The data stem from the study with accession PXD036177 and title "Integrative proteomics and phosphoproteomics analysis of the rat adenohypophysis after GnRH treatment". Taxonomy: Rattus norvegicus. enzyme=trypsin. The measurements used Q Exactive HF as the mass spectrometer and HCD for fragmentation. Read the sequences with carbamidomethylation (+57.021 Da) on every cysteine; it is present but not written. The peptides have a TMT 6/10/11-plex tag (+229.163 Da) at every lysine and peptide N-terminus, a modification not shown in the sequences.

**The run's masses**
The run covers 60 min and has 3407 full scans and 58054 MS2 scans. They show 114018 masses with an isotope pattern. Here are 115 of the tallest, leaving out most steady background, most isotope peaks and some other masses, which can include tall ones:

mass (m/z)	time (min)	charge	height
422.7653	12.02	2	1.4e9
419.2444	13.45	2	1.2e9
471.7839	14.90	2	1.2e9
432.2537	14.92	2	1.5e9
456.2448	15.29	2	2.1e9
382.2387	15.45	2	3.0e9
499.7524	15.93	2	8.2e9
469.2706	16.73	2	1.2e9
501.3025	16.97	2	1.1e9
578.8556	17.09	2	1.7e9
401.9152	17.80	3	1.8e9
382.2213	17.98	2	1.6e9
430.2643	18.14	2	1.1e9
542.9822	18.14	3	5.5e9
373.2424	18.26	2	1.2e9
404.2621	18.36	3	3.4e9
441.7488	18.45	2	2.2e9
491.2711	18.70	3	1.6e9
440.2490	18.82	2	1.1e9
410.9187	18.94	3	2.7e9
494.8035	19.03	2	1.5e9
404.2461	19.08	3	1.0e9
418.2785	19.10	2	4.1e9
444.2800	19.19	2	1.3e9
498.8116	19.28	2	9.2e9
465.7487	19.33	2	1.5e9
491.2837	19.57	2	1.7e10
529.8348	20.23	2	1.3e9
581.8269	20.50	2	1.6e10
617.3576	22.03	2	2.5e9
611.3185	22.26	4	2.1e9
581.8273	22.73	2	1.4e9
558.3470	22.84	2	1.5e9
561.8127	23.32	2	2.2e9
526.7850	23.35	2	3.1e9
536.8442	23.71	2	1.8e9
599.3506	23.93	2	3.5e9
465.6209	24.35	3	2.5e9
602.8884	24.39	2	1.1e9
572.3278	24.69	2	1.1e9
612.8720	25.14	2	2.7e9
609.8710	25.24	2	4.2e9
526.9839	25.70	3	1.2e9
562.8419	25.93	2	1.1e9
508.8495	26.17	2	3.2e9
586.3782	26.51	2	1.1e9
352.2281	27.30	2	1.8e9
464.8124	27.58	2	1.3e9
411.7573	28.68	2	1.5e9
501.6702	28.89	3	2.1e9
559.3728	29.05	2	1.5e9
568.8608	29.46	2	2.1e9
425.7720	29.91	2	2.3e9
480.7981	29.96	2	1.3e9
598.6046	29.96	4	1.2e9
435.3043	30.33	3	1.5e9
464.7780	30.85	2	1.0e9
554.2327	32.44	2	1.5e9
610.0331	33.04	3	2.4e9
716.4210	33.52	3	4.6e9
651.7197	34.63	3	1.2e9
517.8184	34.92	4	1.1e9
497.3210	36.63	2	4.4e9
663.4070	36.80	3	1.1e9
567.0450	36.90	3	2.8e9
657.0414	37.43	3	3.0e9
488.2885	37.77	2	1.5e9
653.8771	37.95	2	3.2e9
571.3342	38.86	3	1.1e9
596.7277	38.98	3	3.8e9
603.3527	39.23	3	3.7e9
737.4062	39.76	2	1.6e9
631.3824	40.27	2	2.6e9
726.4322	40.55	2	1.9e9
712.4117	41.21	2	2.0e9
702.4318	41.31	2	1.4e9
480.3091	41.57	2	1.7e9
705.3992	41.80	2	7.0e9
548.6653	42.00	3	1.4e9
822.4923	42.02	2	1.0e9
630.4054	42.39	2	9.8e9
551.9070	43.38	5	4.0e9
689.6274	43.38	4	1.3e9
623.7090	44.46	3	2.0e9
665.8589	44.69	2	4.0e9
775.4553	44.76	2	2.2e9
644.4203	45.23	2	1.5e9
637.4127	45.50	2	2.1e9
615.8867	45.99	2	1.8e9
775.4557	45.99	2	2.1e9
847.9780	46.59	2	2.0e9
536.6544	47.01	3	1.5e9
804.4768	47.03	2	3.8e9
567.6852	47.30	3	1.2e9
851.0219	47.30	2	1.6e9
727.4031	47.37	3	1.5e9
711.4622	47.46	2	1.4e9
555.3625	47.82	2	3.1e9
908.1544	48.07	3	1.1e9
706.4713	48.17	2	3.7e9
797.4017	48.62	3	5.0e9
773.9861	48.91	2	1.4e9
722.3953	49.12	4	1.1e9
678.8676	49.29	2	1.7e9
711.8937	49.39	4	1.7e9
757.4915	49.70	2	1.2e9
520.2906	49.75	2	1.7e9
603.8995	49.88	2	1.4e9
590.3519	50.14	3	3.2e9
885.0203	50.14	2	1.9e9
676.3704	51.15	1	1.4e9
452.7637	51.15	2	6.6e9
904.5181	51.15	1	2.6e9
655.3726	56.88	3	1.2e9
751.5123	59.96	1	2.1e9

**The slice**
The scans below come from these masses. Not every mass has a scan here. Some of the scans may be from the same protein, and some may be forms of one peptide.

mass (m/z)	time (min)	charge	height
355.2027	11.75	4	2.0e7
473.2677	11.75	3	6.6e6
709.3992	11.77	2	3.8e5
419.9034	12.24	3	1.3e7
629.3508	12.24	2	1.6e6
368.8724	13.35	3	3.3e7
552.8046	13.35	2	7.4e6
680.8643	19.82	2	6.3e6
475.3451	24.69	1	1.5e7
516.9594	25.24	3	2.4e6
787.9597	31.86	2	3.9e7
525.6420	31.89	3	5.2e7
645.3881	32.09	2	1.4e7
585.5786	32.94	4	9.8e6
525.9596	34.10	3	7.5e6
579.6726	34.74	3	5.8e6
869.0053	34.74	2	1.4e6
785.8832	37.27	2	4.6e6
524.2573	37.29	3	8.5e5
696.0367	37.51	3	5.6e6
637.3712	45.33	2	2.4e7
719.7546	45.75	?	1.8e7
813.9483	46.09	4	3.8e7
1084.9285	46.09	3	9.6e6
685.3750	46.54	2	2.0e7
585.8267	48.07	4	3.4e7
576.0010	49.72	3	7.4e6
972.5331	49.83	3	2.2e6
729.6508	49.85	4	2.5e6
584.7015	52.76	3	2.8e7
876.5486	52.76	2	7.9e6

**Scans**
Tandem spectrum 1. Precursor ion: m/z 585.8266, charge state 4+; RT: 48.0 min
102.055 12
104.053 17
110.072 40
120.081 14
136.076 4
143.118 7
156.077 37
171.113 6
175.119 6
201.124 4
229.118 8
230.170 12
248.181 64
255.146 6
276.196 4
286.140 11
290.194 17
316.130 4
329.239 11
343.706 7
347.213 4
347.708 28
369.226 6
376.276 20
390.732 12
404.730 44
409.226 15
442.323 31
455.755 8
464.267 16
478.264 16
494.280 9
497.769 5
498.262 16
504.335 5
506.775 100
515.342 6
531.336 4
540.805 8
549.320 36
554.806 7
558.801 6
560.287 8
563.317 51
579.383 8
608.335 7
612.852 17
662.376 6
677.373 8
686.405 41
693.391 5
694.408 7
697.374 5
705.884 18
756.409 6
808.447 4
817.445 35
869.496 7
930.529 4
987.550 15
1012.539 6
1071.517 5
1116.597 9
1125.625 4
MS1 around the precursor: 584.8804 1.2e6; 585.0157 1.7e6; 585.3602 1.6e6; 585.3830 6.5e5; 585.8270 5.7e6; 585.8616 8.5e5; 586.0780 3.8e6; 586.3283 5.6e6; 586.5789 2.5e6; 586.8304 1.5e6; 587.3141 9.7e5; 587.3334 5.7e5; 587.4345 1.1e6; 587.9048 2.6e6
Assigned peaks: no assignments
Shortlist: unidentified

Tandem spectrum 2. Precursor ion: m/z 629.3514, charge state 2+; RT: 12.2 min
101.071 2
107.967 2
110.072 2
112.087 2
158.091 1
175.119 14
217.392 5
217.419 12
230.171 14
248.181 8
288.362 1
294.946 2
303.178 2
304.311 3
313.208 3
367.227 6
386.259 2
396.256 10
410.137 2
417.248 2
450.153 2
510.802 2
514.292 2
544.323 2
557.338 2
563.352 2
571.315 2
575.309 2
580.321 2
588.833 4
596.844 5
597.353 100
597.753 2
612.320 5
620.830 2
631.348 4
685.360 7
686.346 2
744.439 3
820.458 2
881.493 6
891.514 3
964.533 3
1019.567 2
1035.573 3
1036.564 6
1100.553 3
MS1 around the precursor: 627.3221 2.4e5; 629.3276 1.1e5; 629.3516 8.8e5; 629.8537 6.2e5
Assigned peaks: 175.119: y1, 303.178: y2, 544.323: y4, 631.348: y5, 744.439: y6, 881.493: y7, 158.091: y1-NH3, 563.352: b3-CH4SO, 597.353: parent-CH4SO++, 620.830: parent-NH3++, 101.071: Imm-Q, 110.072: Imm-H, 112.087: Imm-R-NH3, 230.171: intact tag
Shortlist: {"M[Oxidation]HLSQIQR": "strong"}

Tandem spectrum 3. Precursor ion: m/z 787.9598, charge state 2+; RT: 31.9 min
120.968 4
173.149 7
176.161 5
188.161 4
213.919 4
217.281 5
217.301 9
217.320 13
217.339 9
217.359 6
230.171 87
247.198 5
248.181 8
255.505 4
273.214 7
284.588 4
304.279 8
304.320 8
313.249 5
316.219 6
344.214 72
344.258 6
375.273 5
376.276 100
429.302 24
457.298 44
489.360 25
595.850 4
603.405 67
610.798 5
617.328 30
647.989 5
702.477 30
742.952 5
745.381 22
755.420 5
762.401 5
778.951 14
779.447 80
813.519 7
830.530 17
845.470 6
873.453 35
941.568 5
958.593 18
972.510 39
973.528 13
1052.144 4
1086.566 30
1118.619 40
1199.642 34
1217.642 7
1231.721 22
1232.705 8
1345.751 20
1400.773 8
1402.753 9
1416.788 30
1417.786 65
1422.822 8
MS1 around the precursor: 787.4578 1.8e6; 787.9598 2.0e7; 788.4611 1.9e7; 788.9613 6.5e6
Assigned peaks: 376.276: y1, 489.360: y2, 603.405: y3, 702.477: y4, 830.530: y5, 958.593: y6, 1118.619: y7, 344.214: b1, 457.298: b2, 617.328: b3, 745.381: b4, 873.453: b5, 972.510: b6, 1086.566: b7, 1199.642: b8, 941.568: y6-NH3, 316.219: a1, 429.302: a2, 778.951: parent-H2O++, 779.447: parent-NH3++, 230.171: intact tag
Shortlist: {"NICQQVNIK": "very strong"}

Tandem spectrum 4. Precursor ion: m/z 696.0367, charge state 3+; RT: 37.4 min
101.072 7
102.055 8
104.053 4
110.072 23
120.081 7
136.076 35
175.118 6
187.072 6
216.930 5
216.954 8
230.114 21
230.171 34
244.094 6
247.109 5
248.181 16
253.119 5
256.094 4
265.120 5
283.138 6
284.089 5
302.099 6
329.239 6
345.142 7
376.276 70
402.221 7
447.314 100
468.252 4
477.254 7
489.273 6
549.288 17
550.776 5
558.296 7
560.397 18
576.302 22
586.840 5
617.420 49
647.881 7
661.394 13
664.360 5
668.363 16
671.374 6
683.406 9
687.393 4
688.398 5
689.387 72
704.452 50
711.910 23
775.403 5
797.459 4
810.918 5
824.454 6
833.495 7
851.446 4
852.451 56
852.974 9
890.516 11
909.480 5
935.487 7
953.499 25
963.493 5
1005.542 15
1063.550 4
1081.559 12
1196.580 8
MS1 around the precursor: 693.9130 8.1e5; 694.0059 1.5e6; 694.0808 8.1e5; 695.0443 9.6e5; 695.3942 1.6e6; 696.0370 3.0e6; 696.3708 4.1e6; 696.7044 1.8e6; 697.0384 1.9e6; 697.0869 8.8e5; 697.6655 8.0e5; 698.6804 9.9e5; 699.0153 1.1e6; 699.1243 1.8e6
Assigned peaks: 376.276: y1, 447.314: y2, 560.397: y3, 617.420: y4, 704.452: y5, 833.495: y6, 890.516: y7, 1005.542: y8, 329.239: b1, 489.273: b2, 576.302: b3, 689.387: b4, 852.451: b5, 953.499: b6, 1081.559: b7, 1196.580: b8, 558.296: b3-H2O, 671.374: b4-H2O, 935.487: b6-H2O, 1063.550: b7-H2O, 661.394: a4, 824.454: a5, 187.072: int. GE, 230.114: int. TQ, 244.094: int. QN[Deamidated], 247.109: int. YT-H2O, 265.120: int. YT, 284.089: int. N[Deamidated]GE-H2O, 302.099: int. N[Deamidated]GE, 345.142: int. TQN[Deamidated], 101.072: Imm-Q, 102.055: Imm-E, 136.076: Imm-Y, 230.171: intact tag
Shortlist: {"VCSIYTQN[Deamidated]GESGLAK": "very strong"}

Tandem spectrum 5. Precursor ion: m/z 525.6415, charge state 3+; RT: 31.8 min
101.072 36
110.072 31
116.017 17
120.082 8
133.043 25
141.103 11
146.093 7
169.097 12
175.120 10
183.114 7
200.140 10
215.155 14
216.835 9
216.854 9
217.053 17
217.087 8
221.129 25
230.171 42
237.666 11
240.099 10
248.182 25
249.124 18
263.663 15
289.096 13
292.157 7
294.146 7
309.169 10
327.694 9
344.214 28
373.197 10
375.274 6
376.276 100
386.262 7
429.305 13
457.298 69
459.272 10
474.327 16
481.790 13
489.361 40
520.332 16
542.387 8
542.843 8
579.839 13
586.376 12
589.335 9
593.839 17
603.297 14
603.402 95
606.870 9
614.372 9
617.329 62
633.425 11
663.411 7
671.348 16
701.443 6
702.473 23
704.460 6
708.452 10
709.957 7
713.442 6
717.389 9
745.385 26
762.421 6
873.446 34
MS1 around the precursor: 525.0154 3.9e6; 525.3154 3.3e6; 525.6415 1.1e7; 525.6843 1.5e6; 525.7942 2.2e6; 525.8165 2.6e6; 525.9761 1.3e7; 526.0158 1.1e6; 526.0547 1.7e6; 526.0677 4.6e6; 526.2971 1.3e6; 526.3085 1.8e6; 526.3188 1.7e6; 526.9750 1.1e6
Same neutral mass as scan 3, in a different charge state and at about the same time. Shared peaks include that scan's b2, b3, b4, b5, y1, y2, y3 and y4.
Assigned peaks: 376.276: y1, 489.361: y2, 603.402: y3, 702.473: y4, 344.214: b1, 457.298: b2, 617.329: b3, 745.385: b4, 873.446: b5, 586.376: y3-NH3, 429.305: a2, 589.335: a3, 717.389: a4, 289.096: int. CQ, 101.072: Imm-Q, 133.043: Imm-C(cam), 230.171: intact tag
Shortlist: {"NICQQVNIK": "very strong"}

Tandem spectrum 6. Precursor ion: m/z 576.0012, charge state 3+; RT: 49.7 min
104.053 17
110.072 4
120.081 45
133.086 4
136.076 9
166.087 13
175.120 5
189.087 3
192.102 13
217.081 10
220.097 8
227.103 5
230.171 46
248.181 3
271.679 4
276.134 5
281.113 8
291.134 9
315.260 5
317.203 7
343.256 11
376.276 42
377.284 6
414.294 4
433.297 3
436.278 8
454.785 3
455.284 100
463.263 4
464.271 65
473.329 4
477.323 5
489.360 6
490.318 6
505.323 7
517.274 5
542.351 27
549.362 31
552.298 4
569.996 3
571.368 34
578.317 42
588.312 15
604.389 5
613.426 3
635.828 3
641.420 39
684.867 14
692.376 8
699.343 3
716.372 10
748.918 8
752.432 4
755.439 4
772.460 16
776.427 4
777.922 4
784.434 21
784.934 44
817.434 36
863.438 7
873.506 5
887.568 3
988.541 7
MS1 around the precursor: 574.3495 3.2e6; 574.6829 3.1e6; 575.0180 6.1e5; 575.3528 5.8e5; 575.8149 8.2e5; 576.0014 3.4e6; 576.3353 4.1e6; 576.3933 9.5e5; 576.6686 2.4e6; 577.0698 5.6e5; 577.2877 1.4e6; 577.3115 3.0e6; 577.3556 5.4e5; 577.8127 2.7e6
Assigned peaks: 376.276: y1, 505.323: y2, 604.389: y3, 887.568: y6, 578.317: y8++, 635.828: y9++, 692.376: y10++, 343.256: b1, 571.368: b3, 315.260: a1, 569.996: parent-H2O+++, 104.053: Imm-M, 230.171: intact tag
Shortlist: {"LLDMDGIIVEK plus a sodium ion in place of a proton (+21.982 Da), site not determined": "strong"}

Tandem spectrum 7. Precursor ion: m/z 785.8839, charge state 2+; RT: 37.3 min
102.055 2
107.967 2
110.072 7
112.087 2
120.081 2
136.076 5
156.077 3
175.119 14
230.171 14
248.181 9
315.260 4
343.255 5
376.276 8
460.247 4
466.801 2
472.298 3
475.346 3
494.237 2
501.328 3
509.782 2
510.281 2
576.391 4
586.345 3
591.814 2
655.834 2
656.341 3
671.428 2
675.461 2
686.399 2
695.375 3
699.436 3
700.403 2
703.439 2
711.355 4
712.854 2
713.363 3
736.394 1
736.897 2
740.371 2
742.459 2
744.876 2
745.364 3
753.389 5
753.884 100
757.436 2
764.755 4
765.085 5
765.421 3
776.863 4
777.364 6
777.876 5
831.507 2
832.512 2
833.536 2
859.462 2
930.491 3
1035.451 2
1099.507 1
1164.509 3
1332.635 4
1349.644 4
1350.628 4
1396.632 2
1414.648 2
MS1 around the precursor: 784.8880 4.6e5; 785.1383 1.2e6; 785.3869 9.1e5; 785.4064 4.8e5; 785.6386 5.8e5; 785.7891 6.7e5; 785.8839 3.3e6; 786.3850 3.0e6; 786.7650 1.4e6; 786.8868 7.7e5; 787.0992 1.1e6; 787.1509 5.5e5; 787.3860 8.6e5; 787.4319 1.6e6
Assigned peaks: 175.119: y1, 494.237: y4, 343.255: b1, 472.298: b2, 586.345: b3, 699.436: b4, 859.462: b5, 930.491: b6, 1396.632: b10, 1164.509: y10-CH4SO, 315.260: a1, 671.428: a4, 753.884: parent-CH4SO++, 776.863: parent-H2O++, 777.364: parent-NH3++, 102.055: Imm-E, 112.087: Imm-R-NH3, 120.081: Imm-F, 230.171: intact tag
Shortlist: {"IENLCAM[Oxidation]GFDR": "very strong"}

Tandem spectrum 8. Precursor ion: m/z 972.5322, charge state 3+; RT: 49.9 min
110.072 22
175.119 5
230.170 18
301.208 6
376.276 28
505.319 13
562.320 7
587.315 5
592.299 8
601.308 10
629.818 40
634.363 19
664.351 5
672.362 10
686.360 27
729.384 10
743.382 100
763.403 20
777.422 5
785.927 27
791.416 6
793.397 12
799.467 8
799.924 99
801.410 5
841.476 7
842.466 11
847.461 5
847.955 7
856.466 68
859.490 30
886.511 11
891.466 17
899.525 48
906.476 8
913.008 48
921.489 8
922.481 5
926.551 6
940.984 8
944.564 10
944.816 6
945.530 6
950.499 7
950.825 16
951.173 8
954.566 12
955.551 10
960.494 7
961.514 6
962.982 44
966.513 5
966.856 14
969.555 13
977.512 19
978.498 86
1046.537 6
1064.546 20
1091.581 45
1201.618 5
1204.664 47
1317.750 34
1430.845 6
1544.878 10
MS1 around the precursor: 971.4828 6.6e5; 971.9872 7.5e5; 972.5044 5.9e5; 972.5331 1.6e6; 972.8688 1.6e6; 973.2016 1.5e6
Assigned peaks: 376.276: y1, 505.319: y2, 634.363: y3, 763.403: y4, 891.466: y5, 978.498: y6, 1091.581: y7, 1204.664: y8, 1317.750: y9, 1430.845: y10, 1544.878: y11, 301.208: b1, 664.351: b4, 793.397: b5, 906.476: b6, 977.512: b7, 1064.546: b8, 1201.618: b9, 601.308: b9++, 629.818: b10++, 686.360: b11++, 743.382: b12++, 799.924: b13++, 856.466: b14++, 913.008: b15++, 969.555: b16++, 960.494: y6-H2O, 1046.537: b8-H2O, 592.299: b9-H2O++, 791.416: b13-NH3++, 847.461: b14-H2O++, 847.955: b14-NH3++, 966.856: parent-NH3+++, 110.072: Imm-H, 230.170: intact tag
Shortlist: {"AYAEELASHGLNIILISQEEEK": "very strong"}

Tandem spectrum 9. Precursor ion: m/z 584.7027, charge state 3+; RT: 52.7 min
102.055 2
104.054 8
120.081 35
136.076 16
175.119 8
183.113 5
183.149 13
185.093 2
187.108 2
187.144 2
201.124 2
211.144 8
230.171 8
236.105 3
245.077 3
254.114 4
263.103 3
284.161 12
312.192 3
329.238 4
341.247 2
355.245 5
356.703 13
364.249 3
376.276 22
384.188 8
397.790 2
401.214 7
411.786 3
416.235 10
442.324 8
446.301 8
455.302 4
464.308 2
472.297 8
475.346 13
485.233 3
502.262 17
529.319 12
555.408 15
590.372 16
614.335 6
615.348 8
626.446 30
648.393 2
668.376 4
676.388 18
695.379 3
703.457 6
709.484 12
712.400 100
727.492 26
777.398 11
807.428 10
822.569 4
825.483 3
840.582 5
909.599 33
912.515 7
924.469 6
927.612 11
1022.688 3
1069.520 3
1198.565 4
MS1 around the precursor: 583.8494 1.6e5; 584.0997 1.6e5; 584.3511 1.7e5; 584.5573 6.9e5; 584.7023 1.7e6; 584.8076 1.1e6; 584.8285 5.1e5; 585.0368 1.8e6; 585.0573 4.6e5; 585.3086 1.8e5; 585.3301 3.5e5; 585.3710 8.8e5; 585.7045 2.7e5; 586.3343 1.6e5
Assigned peaks: 175.119: y1, 401.214: y3, 502.262: y4, 615.348: y5, 712.400: y6, 356.703: y6++, 825.483: y7, 912.515: y8, 329.238: b1, 442.324: b2, 555.408: b3, 626.446: b4, 727.492: b5, 840.582: b6, 927.612: b7, 384.188: y3-NH3, 485.233: y4-NH3, 695.379: y6-NH3, 709.484: b5-H2O, 822.569: b6-H2O, 909.599: b7-H2O, 1022.688: b8-H2O, 183.113: int. LS-H2O, 183.149: int. IP-CO, 201.124: int. LS, 211.144: int. IP, 312.192: int. PIT, 102.055: Imm-E, 230.171: intact tag
Shortlist: {"VLLATLSIPITPER": "very strong"}
Another precursor seems to contribute: ADIFMFDEPSSYLDVK (4+, m/z 584.56): 376.276: y1, 416.235: b2, 475.346: y2, 529.319: b3, 590.372: y3, 676.388: b4, 703.457: y4, 807.428: b5, 1069.520: b7, 1198.565: b8

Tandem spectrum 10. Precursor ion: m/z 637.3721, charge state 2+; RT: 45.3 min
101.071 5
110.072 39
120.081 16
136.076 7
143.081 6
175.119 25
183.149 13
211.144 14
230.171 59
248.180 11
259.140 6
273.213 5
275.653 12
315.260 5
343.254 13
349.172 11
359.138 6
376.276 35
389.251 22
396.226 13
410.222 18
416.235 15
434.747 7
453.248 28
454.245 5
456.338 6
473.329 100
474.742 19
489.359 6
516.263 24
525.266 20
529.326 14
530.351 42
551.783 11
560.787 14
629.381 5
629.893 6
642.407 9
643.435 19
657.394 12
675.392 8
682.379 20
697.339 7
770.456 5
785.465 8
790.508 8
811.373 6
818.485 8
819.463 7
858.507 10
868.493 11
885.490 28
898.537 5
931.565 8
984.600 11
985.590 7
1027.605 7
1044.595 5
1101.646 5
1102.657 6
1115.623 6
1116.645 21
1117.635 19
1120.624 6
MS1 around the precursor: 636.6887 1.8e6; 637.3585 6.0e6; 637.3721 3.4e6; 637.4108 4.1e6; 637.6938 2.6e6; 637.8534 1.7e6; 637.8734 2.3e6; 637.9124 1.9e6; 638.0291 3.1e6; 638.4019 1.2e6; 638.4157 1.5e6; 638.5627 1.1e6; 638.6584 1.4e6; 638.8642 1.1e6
Assigned peaks: 175.119: y1, 389.251: y3, 858.507: y7, 416.235: b2, 529.326: b3, 642.407: b4, 770.456: b5, 885.490: b6, 259.140: y2-NH3, 273.213: a1, 101.071: Imm-Q, 230.171: intact tag
Shortlist: {"ADLLQDITR": "strong"}

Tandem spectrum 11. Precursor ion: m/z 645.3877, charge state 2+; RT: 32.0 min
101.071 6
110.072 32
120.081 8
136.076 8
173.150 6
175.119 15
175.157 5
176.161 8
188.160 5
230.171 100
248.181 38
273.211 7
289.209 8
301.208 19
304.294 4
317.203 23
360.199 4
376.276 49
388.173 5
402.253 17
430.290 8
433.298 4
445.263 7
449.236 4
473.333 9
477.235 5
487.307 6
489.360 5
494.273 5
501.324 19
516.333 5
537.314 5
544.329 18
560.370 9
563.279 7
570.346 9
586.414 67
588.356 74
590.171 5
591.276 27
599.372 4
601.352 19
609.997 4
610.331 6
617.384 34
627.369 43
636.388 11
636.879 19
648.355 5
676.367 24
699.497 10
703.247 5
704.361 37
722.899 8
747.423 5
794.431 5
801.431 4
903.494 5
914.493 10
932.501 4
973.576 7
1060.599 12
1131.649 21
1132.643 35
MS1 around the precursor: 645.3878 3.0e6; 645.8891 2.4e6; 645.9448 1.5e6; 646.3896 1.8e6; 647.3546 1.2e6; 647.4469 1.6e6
Assigned peaks: 376.276: y1, 489.360: y2, 586.414: y3, 699.497: y4, 973.576: y6, 317.203: b1, 477.235: b2, 591.276: b3, 704.361: b4, 914.493: b6, 289.209: a1, 449.236: a2, 563.279: a3, 676.367: a4, 636.388: parent-H2O++, 636.879: parent-NH3++, 230.171: intact tag
Shortlist: {"SCNLPLK": "very strong"}

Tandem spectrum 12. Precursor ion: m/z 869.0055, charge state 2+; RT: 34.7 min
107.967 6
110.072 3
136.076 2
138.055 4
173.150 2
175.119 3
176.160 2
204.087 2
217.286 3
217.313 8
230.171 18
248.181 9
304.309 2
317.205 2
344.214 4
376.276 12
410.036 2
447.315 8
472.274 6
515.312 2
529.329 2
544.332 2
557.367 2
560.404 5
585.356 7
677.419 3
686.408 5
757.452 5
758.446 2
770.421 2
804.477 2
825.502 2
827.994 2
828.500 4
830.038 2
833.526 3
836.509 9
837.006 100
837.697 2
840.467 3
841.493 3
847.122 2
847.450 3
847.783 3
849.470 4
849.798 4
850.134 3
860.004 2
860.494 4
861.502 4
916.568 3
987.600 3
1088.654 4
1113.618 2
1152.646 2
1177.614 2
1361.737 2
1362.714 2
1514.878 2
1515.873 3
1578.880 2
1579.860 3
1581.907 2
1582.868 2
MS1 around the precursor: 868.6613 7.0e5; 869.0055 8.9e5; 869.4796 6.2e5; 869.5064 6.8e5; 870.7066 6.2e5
Assigned peaks: 376.276: y1, 447.315: y2, 560.404: y3, 833.526: y6, 1152.646: y9, 344.214: b1, 472.274: b2, 585.356: b3, 686.408: b4, 757.452: b5, 1177.614: b9, 1361.737: b11, 916.568: y7-CH4SO, 1088.654: y9-CH4SO, 1113.618: b9-CH4SO, 557.367: a3, 837.006: parent-CH4SO++, 860.004: parent-H2O++, 860.494: parent-NH3++, 230.171: intact tag
Shortlist: {"NQLTAM[Oxidation]SSVLAK": "very strong"}

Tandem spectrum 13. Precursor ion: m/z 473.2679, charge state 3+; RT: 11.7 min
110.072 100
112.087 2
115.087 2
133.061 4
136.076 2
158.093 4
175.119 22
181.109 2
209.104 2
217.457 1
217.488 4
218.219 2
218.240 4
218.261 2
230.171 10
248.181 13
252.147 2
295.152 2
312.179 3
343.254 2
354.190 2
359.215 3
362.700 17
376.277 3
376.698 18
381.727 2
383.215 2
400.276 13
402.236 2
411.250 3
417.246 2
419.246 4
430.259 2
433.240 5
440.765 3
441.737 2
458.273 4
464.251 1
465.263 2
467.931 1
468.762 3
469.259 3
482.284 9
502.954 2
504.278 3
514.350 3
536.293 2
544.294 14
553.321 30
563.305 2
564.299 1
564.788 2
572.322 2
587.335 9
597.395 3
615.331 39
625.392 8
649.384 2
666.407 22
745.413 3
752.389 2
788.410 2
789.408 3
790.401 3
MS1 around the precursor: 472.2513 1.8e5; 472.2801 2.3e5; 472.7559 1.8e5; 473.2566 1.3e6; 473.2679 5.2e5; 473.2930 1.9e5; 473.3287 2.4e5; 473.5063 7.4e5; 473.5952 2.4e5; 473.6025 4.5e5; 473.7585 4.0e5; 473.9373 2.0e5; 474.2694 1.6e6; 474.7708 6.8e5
Assigned peaks: 175.119: y1, 312.179: y2, 411.250: y3, 482.284: y4, 553.321: y5, 666.407: y6, 402.236: y7++, 359.215: b1, 544.294: b3, 615.331: b4, 752.389: b5, 376.698: b5++, 433.240: b6++, 468.762: b7++, 504.278: b8++, 158.093: y1-NH3, 295.152: y2-NH3, 465.263: y4-NH3, 536.293: y5-NH3, 649.384: y6-NH3, 587.335: a4, 181.109: int. AH-CO, 209.104: int. AH, 110.072: Imm-H, 112.087: Imm-R-NH3, 230.171: intact tag, 469.259: b7++ 13C
Shortlist: {"EANAHLAAVHR": "very strong"}

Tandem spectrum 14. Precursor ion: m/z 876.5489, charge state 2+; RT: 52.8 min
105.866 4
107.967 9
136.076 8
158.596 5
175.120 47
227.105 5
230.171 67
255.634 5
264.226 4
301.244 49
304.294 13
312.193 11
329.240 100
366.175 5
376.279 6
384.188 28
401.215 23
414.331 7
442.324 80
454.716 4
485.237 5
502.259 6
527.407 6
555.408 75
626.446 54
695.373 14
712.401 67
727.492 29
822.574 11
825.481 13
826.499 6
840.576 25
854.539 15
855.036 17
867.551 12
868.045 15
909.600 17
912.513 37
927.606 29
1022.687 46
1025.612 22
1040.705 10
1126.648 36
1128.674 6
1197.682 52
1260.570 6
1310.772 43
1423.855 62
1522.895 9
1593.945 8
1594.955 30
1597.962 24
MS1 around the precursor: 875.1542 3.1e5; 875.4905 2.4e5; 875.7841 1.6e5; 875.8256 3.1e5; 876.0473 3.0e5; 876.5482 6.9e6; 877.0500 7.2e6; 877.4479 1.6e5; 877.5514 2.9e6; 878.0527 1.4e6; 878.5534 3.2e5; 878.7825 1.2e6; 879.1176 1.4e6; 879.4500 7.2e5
The same neutral mass as scan 9, in a different charge state and at about the same time. Recurring here: scan 9's b6, b7, y1, y3, y4, y6, y7 and y8.
Assigned peaks: 175.120: y1, 401.215: y3, 502.259: y4, 712.401: y6, 825.481: y7, 912.513: y8, 1025.612: y9, 1126.648: y10, 1197.682: y11, 1310.772: y12, 1423.855: y13, 329.240: b1, 442.324: b2, 555.408: b3, 626.446: b4, 727.492: b5, 840.576: b6, 927.606: b7, 1040.705: b8, 384.188: y3-NH3, 485.237: y4-NH3, 695.373: y6-NH3, 822.574: b6-H2O, 909.600: b7-H2O, 1022.687: b8-H2O, 301.244: a1, 414.331: a2, 527.407: a3, 867.551: parent-H2O++, 227.105: int. PE, 312.193: int. PIT, 230.171: intact tag, 868.045: parent-H2O++ 13C
Shortlist: {"VLLATLSIPITPER": "very strong"}

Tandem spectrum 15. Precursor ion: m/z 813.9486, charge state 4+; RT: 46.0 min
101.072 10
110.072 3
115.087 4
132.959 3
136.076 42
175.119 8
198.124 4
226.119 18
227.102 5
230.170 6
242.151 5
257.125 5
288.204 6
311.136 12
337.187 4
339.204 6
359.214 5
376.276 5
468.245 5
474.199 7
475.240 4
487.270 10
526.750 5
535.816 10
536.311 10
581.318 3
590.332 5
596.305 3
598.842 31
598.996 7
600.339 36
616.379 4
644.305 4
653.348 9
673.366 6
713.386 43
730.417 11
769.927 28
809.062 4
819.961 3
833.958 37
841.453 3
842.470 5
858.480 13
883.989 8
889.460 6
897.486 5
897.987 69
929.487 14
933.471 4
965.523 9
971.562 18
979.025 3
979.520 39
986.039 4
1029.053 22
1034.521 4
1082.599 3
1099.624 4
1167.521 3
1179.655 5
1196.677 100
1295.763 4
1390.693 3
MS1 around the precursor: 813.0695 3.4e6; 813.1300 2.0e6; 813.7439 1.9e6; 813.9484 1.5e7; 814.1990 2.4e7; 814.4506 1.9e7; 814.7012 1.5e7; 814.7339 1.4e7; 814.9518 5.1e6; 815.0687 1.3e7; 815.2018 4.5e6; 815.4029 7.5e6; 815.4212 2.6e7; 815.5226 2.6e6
Assigned peaks: 175.119: y1, 288.204: y2, 616.379: y5, 730.417: y6, 858.480: y7, 971.562: y8, 1099.624: y9, 1196.677: y10, 598.842: y10++, 979.025: y16++, 965.523: y22+++, 359.214: b1, 487.270: b2, 535.816: b5++, 600.339: b6++, 713.386: b8++, 769.927: b9++, 833.958: b10++, 897.987: b11++, 979.520: b12++, 1029.053: b13++, 841.453: y7-NH3, 1082.599: y9-NH3, 1179.655: y10-NH3, 590.332: y10-NH3++, 198.124: int. QP-CO, 226.119: int. QP, 227.102: int. PE, 242.151: int. LQ, 257.125: int. QQ, 339.204: int. PQL, 468.245: int. PELQ, 596.305: int. PELQQ, 101.072: Imm-Q, 136.076: Imm-Y, 230.170: intact tag
Shortlist: {"EQPEKEPELQQYVPQLQNNTILR": "very strong"}
Another precursor seems to contribute: SWMEGLTLQDYSEHCK (3+, m/z 814.73): 376.276: y1, 536.311: y2, 673.366: y3, 933.471: b6, 1034.521: b7, 1390.693: b10

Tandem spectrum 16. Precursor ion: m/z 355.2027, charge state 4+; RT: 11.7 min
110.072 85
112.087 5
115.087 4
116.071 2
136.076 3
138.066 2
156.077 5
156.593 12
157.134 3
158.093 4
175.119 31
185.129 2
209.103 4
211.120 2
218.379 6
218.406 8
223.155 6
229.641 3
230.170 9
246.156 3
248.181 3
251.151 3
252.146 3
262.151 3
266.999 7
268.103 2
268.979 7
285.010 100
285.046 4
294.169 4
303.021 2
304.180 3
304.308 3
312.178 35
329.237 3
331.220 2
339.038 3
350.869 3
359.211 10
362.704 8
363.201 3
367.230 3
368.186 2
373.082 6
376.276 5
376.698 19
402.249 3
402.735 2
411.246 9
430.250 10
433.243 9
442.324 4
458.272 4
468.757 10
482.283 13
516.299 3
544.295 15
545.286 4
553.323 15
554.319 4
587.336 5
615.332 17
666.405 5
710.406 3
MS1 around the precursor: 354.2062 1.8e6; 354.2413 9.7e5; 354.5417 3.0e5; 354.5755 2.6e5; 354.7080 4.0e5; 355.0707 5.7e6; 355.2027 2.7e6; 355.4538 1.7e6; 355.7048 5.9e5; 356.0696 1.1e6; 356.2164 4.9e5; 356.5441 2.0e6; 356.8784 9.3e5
The same neutral mass as scan 13, at another charge and at about the same time. The peaks in common include scan 13's b6++, b7++, y1, y2, y3, y4, y5 and y6.
Assigned peaks: 175.119: y1, 312.178: y2, 156.593: y2++, 411.246: y3, 482.283: y4, 553.323: y5, 666.405: y6, 359.211: b1, 430.250: b2, 544.295: b3, 615.332: b4, 376.698: b5++, 433.243: b6++, 468.757: b7++, 158.093: y1-NH3, 294.169: y2-H2O, 368.186: b5-NH3++, 331.220: a1, 516.299: a3, 587.336: a4, 157.134: int. LA-CO, 185.129: int. LA, 209.103: int. AH, 223.155: int. HL-CO, 251.151: int. HL, 110.072: Imm-H, 112.087: Imm-R-NH3, 230.170: intact tag
Shortlist: {"EANAHLAAVHR": "very strong"}

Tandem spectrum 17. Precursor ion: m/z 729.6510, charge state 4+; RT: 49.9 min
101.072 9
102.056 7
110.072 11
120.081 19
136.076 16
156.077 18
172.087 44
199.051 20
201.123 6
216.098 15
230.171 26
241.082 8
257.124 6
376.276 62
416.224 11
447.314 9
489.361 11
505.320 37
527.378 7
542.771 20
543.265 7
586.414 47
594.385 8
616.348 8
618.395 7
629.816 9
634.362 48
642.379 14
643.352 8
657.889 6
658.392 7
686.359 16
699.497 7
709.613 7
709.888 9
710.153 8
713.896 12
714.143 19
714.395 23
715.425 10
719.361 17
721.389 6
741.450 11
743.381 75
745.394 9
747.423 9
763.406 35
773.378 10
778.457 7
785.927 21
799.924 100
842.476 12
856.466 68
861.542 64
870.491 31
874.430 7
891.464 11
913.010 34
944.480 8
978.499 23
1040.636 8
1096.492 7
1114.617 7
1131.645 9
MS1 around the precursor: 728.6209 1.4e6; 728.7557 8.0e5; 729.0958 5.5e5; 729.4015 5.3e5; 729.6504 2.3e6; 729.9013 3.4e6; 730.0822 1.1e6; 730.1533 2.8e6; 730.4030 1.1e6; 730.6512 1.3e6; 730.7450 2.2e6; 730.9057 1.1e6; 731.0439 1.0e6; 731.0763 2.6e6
The same neutral mass as scan 8, in a different charge state and at about the same time. Shared peaks include that scan's b14++, b15++, y1, y2, y3, y4, y5 and y6.
Assigned peaks: 376.276: y1, 505.320: y2, 634.362: y3, 763.406: y4, 891.464: y5, 978.499: y6, 629.816: b10++, 686.359: b11++, 743.381: b12++, 799.924: b13++, 856.466: b14++, 913.010: b15++, 616.348: y3-H2O, 745.394: y4-H2O, 874.430: y5-NH3, 201.123: int. IS, 216.098: int. SQ, 101.072: Imm-Q, 102.056: Imm-E, 110.072: Imm-H, 136.076: Imm-Y, 230.171: intact tag
Shortlist: {"AYAEELASHGLNIILISQEEEK": "very strong"}

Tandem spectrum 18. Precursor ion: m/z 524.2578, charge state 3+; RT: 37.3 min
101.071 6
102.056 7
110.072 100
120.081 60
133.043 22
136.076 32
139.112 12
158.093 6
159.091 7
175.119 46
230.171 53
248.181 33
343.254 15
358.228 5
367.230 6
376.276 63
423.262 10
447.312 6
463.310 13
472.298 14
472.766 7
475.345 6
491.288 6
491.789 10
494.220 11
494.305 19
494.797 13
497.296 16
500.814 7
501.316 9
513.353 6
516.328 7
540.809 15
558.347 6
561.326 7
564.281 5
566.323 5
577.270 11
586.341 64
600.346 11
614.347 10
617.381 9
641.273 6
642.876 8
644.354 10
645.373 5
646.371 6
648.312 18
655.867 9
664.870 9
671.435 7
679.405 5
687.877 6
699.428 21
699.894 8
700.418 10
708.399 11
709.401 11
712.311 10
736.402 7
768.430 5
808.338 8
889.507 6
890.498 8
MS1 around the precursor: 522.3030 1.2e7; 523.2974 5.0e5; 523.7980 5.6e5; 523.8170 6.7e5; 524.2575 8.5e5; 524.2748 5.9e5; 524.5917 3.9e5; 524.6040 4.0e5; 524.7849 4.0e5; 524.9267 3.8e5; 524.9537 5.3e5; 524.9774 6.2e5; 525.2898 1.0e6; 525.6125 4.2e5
The same neutral mass as scan 7, at another charge and at about the same time. Shared peaks include that scan's b1, b2, b3, b4 and y1.
Assigned peaks: 175.119: y1, 641.273: y5, 712.311: y6, 343.254: b1, 472.298: b2, 586.341: b3, 699.428: b4, 158.093: y1-NH3, 648.312: y6-CH4SO, 808.338: y7-CH4SO, 558.347: a3, 671.435: a4, 102.056: Imm-E, 120.081: Imm-F, 133.043: Imm-C(cam), 230.171: intact tag
Shortlist: {"IENLCAM[Oxidation]GFDR": "very strong"}

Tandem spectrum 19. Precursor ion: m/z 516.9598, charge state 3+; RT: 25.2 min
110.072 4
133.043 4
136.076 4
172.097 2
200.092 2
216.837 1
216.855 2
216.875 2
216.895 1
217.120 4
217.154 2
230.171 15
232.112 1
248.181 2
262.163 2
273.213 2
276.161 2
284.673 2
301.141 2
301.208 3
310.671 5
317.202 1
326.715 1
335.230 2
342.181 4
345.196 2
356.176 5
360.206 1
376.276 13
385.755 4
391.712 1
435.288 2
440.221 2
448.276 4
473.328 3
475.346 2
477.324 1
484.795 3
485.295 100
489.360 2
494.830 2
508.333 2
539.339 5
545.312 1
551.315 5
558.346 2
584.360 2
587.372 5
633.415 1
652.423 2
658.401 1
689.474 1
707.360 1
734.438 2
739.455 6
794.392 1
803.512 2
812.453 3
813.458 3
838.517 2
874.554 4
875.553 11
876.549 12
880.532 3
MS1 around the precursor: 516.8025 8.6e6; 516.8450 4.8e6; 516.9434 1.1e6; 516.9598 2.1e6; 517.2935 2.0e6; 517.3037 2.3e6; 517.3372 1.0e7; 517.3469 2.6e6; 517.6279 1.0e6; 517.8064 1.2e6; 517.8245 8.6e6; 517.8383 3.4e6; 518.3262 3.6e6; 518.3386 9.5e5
Assigned peaks: 376.276: y1, 539.339: y2, 652.423: y3, 326.715: y3++, 739.455: y4, 838.517: y5, 317.202: b1, 551.315: b3, 276.161: b3++, 356.176: b4++, 440.221: b6-H2O++, 110.072: Imm-H, 133.043: Imm-C(cam), 136.076: Imm-Y, 230.171: intact tag
Shortlist: {"SPHCVSLYK": "very strong"}

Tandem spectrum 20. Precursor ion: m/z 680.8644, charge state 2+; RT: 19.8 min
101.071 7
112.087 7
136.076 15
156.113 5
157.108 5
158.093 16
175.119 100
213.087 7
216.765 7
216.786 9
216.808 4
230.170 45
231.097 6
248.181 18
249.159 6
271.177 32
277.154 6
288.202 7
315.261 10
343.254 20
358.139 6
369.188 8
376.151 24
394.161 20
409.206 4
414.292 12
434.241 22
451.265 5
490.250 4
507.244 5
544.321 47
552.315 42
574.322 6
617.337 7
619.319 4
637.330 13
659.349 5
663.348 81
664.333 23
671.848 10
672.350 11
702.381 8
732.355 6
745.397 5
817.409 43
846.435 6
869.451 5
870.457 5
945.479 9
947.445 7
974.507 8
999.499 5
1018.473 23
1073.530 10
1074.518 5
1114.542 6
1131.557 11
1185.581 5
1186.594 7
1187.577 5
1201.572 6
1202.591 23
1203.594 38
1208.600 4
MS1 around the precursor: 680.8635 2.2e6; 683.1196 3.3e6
Assigned peaks: 175.119: y1, 288.202: y2, 544.321: y4, 659.349: y5, 947.445: y7, 1018.473: y8, 343.254: b1, 414.292: b2, 574.322: b3, 702.381: b4, 817.409: b5, 1073.530: b7, 157.108: y1-H2O, 158.093: y1-NH3, 271.177: y2-NH3, 315.261: a1, 672.350: parent-NH3++, 101.071: Imm-Q, 112.087: Imm-R-NH3, 230.170: intact tag
Shortlist: {"LACQDQQLR": "very strong"}

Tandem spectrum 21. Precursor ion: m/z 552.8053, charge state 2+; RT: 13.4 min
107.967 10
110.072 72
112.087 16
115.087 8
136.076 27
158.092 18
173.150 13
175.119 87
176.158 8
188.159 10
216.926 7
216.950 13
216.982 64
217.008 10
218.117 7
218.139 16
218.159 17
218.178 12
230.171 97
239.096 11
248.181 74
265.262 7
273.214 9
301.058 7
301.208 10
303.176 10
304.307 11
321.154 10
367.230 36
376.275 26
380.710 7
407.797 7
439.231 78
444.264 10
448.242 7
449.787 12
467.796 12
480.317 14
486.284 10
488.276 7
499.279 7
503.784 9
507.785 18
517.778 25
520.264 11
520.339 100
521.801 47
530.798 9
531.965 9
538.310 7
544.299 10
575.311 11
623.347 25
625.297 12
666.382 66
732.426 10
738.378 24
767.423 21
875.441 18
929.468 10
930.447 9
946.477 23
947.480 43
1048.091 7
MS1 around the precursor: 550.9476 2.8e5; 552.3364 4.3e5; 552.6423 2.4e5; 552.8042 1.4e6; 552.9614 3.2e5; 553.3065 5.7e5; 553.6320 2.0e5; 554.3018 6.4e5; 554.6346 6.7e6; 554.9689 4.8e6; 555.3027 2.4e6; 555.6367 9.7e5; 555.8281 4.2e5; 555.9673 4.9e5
Assigned peaks: 175.119: y1, 439.231: y3, 625.297: y5, 738.378: y6, 367.230: b1, 480.317: b2, 666.382: b4, 767.423: b5, 158.092: y1-NH3, 321.154: y2-NH3, 544.299: parent-NH3++, 110.072: Imm-H, 112.087: Imm-R-NH3, 136.076: Imm-Y, 230.171: intact tag
Shortlist: {"HIADTYR": "strong"}

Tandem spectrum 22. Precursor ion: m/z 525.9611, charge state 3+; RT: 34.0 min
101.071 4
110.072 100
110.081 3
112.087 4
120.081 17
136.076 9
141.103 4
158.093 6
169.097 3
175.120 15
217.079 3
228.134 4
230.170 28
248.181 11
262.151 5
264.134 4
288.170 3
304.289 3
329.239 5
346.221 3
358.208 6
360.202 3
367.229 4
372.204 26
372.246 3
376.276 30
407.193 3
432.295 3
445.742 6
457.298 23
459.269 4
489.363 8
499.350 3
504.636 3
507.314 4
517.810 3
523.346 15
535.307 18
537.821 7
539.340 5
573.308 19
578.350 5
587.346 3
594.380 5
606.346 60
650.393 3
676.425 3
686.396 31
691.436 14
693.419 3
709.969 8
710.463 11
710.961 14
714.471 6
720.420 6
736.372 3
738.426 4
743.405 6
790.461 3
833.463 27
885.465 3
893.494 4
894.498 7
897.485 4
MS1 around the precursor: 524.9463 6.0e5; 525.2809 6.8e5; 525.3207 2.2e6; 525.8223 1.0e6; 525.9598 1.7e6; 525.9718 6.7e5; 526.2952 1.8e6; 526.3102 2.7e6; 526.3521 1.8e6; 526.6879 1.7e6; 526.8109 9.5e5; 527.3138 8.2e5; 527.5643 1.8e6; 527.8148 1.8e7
Assigned peaks: 175.120: y1, 360.202: y3, 459.269: y4, 573.308: y5, 686.396: y6, 833.463: y7, 372.246: b2, 535.307: b3, 606.346: b4, 743.405: b5, 372.204: b5++, 445.742: b6++, 158.093: y1-NH3, 507.314: a3, 578.350: a4, 228.134: int. LN, 101.071: Imm-Q, 110.072: Imm-H, 112.087: Imm-R-NH3, 120.081: Imm-F, 136.076: Imm-Y, 230.170: intact tag
Shortlist: {"AAYAHFLNVQGR": "very strong"}

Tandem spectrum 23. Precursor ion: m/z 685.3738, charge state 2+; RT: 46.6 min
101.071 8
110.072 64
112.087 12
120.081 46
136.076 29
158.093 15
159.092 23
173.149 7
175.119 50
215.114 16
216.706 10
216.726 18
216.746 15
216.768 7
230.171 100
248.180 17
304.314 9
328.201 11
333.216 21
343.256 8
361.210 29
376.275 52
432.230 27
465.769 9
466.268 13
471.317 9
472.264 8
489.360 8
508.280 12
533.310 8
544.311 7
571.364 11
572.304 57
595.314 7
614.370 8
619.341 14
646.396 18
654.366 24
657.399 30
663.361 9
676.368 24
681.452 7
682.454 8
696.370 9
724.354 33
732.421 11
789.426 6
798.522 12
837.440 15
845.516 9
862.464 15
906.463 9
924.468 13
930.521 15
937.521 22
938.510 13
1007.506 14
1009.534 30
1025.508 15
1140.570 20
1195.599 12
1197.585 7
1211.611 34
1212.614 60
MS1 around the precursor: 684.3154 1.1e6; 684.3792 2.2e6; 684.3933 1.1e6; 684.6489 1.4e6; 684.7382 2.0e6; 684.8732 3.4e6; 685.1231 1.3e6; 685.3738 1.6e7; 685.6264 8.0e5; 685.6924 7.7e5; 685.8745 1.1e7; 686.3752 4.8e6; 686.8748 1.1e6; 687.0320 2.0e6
Assigned peaks: 175.119: y1, 533.310: y5, 646.396: y6, 862.464: y8, 1009.534: y9, 361.210: b1, 508.280: b2, 595.314: b3, 724.354: b4, 837.440: b5, 924.468: b6, 1025.508: b7, 158.093: y1-NH3, 215.114: y2-NH3, 328.201: y3-NH3, 906.463: b6-H2O, 1007.506: b7-H2O, 333.216: a1, 676.368: parent-H2O++, 112.087: Imm-R-NH3, 120.081: Imm-F, 230.171: intact tag
Shortlist: {"MFSELSTLGR": "very strong"}

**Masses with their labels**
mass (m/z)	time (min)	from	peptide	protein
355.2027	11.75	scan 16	EANAHLAAVHR	Vmac
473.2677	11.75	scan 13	EANAHLAAVHR	Vmac
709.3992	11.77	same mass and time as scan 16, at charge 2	EANAHLAAVHR	Vmac
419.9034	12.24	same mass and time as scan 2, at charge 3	M[Oxidation]HLSQIQR	Eif3a
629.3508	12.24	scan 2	M[Oxidation]HLSQIQR	Eif3a
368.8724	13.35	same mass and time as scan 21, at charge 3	HIADTYR	Hsdl1
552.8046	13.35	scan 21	HIADTYR	Hsdl1
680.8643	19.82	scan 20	LACQDQQLR	Vmac
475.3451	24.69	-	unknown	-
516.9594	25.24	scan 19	SPHCVSLYK	Dpp8
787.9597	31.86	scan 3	NICQQVNIK	Eif3a
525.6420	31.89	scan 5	NICQQVNIK	Eif3a
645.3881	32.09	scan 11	SCNLPLK	Las1l
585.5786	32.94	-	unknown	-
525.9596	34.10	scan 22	AAYAHFLNVQGR	Iba57
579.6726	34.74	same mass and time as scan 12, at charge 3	NQLTAM[Oxidation]SSVLAK	Eif3a
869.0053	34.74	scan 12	NQLTAM[Oxidation]SSVLAK	Eif3a
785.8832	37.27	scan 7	IENLCAM[Oxidation]GFDR	Ube2k
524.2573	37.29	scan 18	IENLCAM[Oxidation]GFDR	Ube2k
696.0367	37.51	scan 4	VCSIYTQN[Deamidated]GESGLAK	Las1l
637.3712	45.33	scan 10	ADLLQDITR	Vmac
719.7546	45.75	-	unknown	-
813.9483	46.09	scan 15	EQPEKEPELQQYVPQLQNNTILR	Eif3a
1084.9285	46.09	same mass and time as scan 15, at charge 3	EQPEKEPELQQYVPQLQNNTILR	Eif3a
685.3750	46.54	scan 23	MFSELSTLGR	Las1l
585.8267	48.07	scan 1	unknown	-
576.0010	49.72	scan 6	LLDMDGIIVEK, carrying a sodium ion in place of a proton (+21.982 Da) at an undetermined site	Eif3a
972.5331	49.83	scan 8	AYAEELASHGLNIILISQEEEK	Hsdl1
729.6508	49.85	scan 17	AYAEELASHGLNIILISQEEEK	Hsdl1
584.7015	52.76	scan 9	VLLATLSIPITPER	Eif3a
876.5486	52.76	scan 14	VLLATLSIPITPER	Eif3a

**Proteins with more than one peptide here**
- Scans 2, 3, 5, 6, 9, 12, 14 and 15: 6 peptides of Eukaryotic translation initiation factor 3 subunit A (Eif3a, Q1JU68). These scans cover residues 76-84, 203-210, 322-335, 341-351, 416-438 and 521-532 of its 1354 residues.
- Scans 4, 11 and 23: 3 peptides of LAS1-like, ribosome biogenesis factor (Las1l, A0A096MJM8). These scans cover residues 118-124, 386-395 and 487-501 of its 778 residues.
- Scans 8, 17 and 21: 2 peptides of Inactive hydroxysteroid dehydrogenase-like protein 1 (Hsdl1, Q4V8B7). These scans cover residues 82-103 and 110-116 of its 330 residues.
- Scans 10, 13, 16 and 20: 3 peptides of Vimentin-type intermediate filament-associated coiled-coil protein (Vmac, Q6QZQ4). These scans cover residues 11-21, 44-52 and 101-109 of its 171 residues.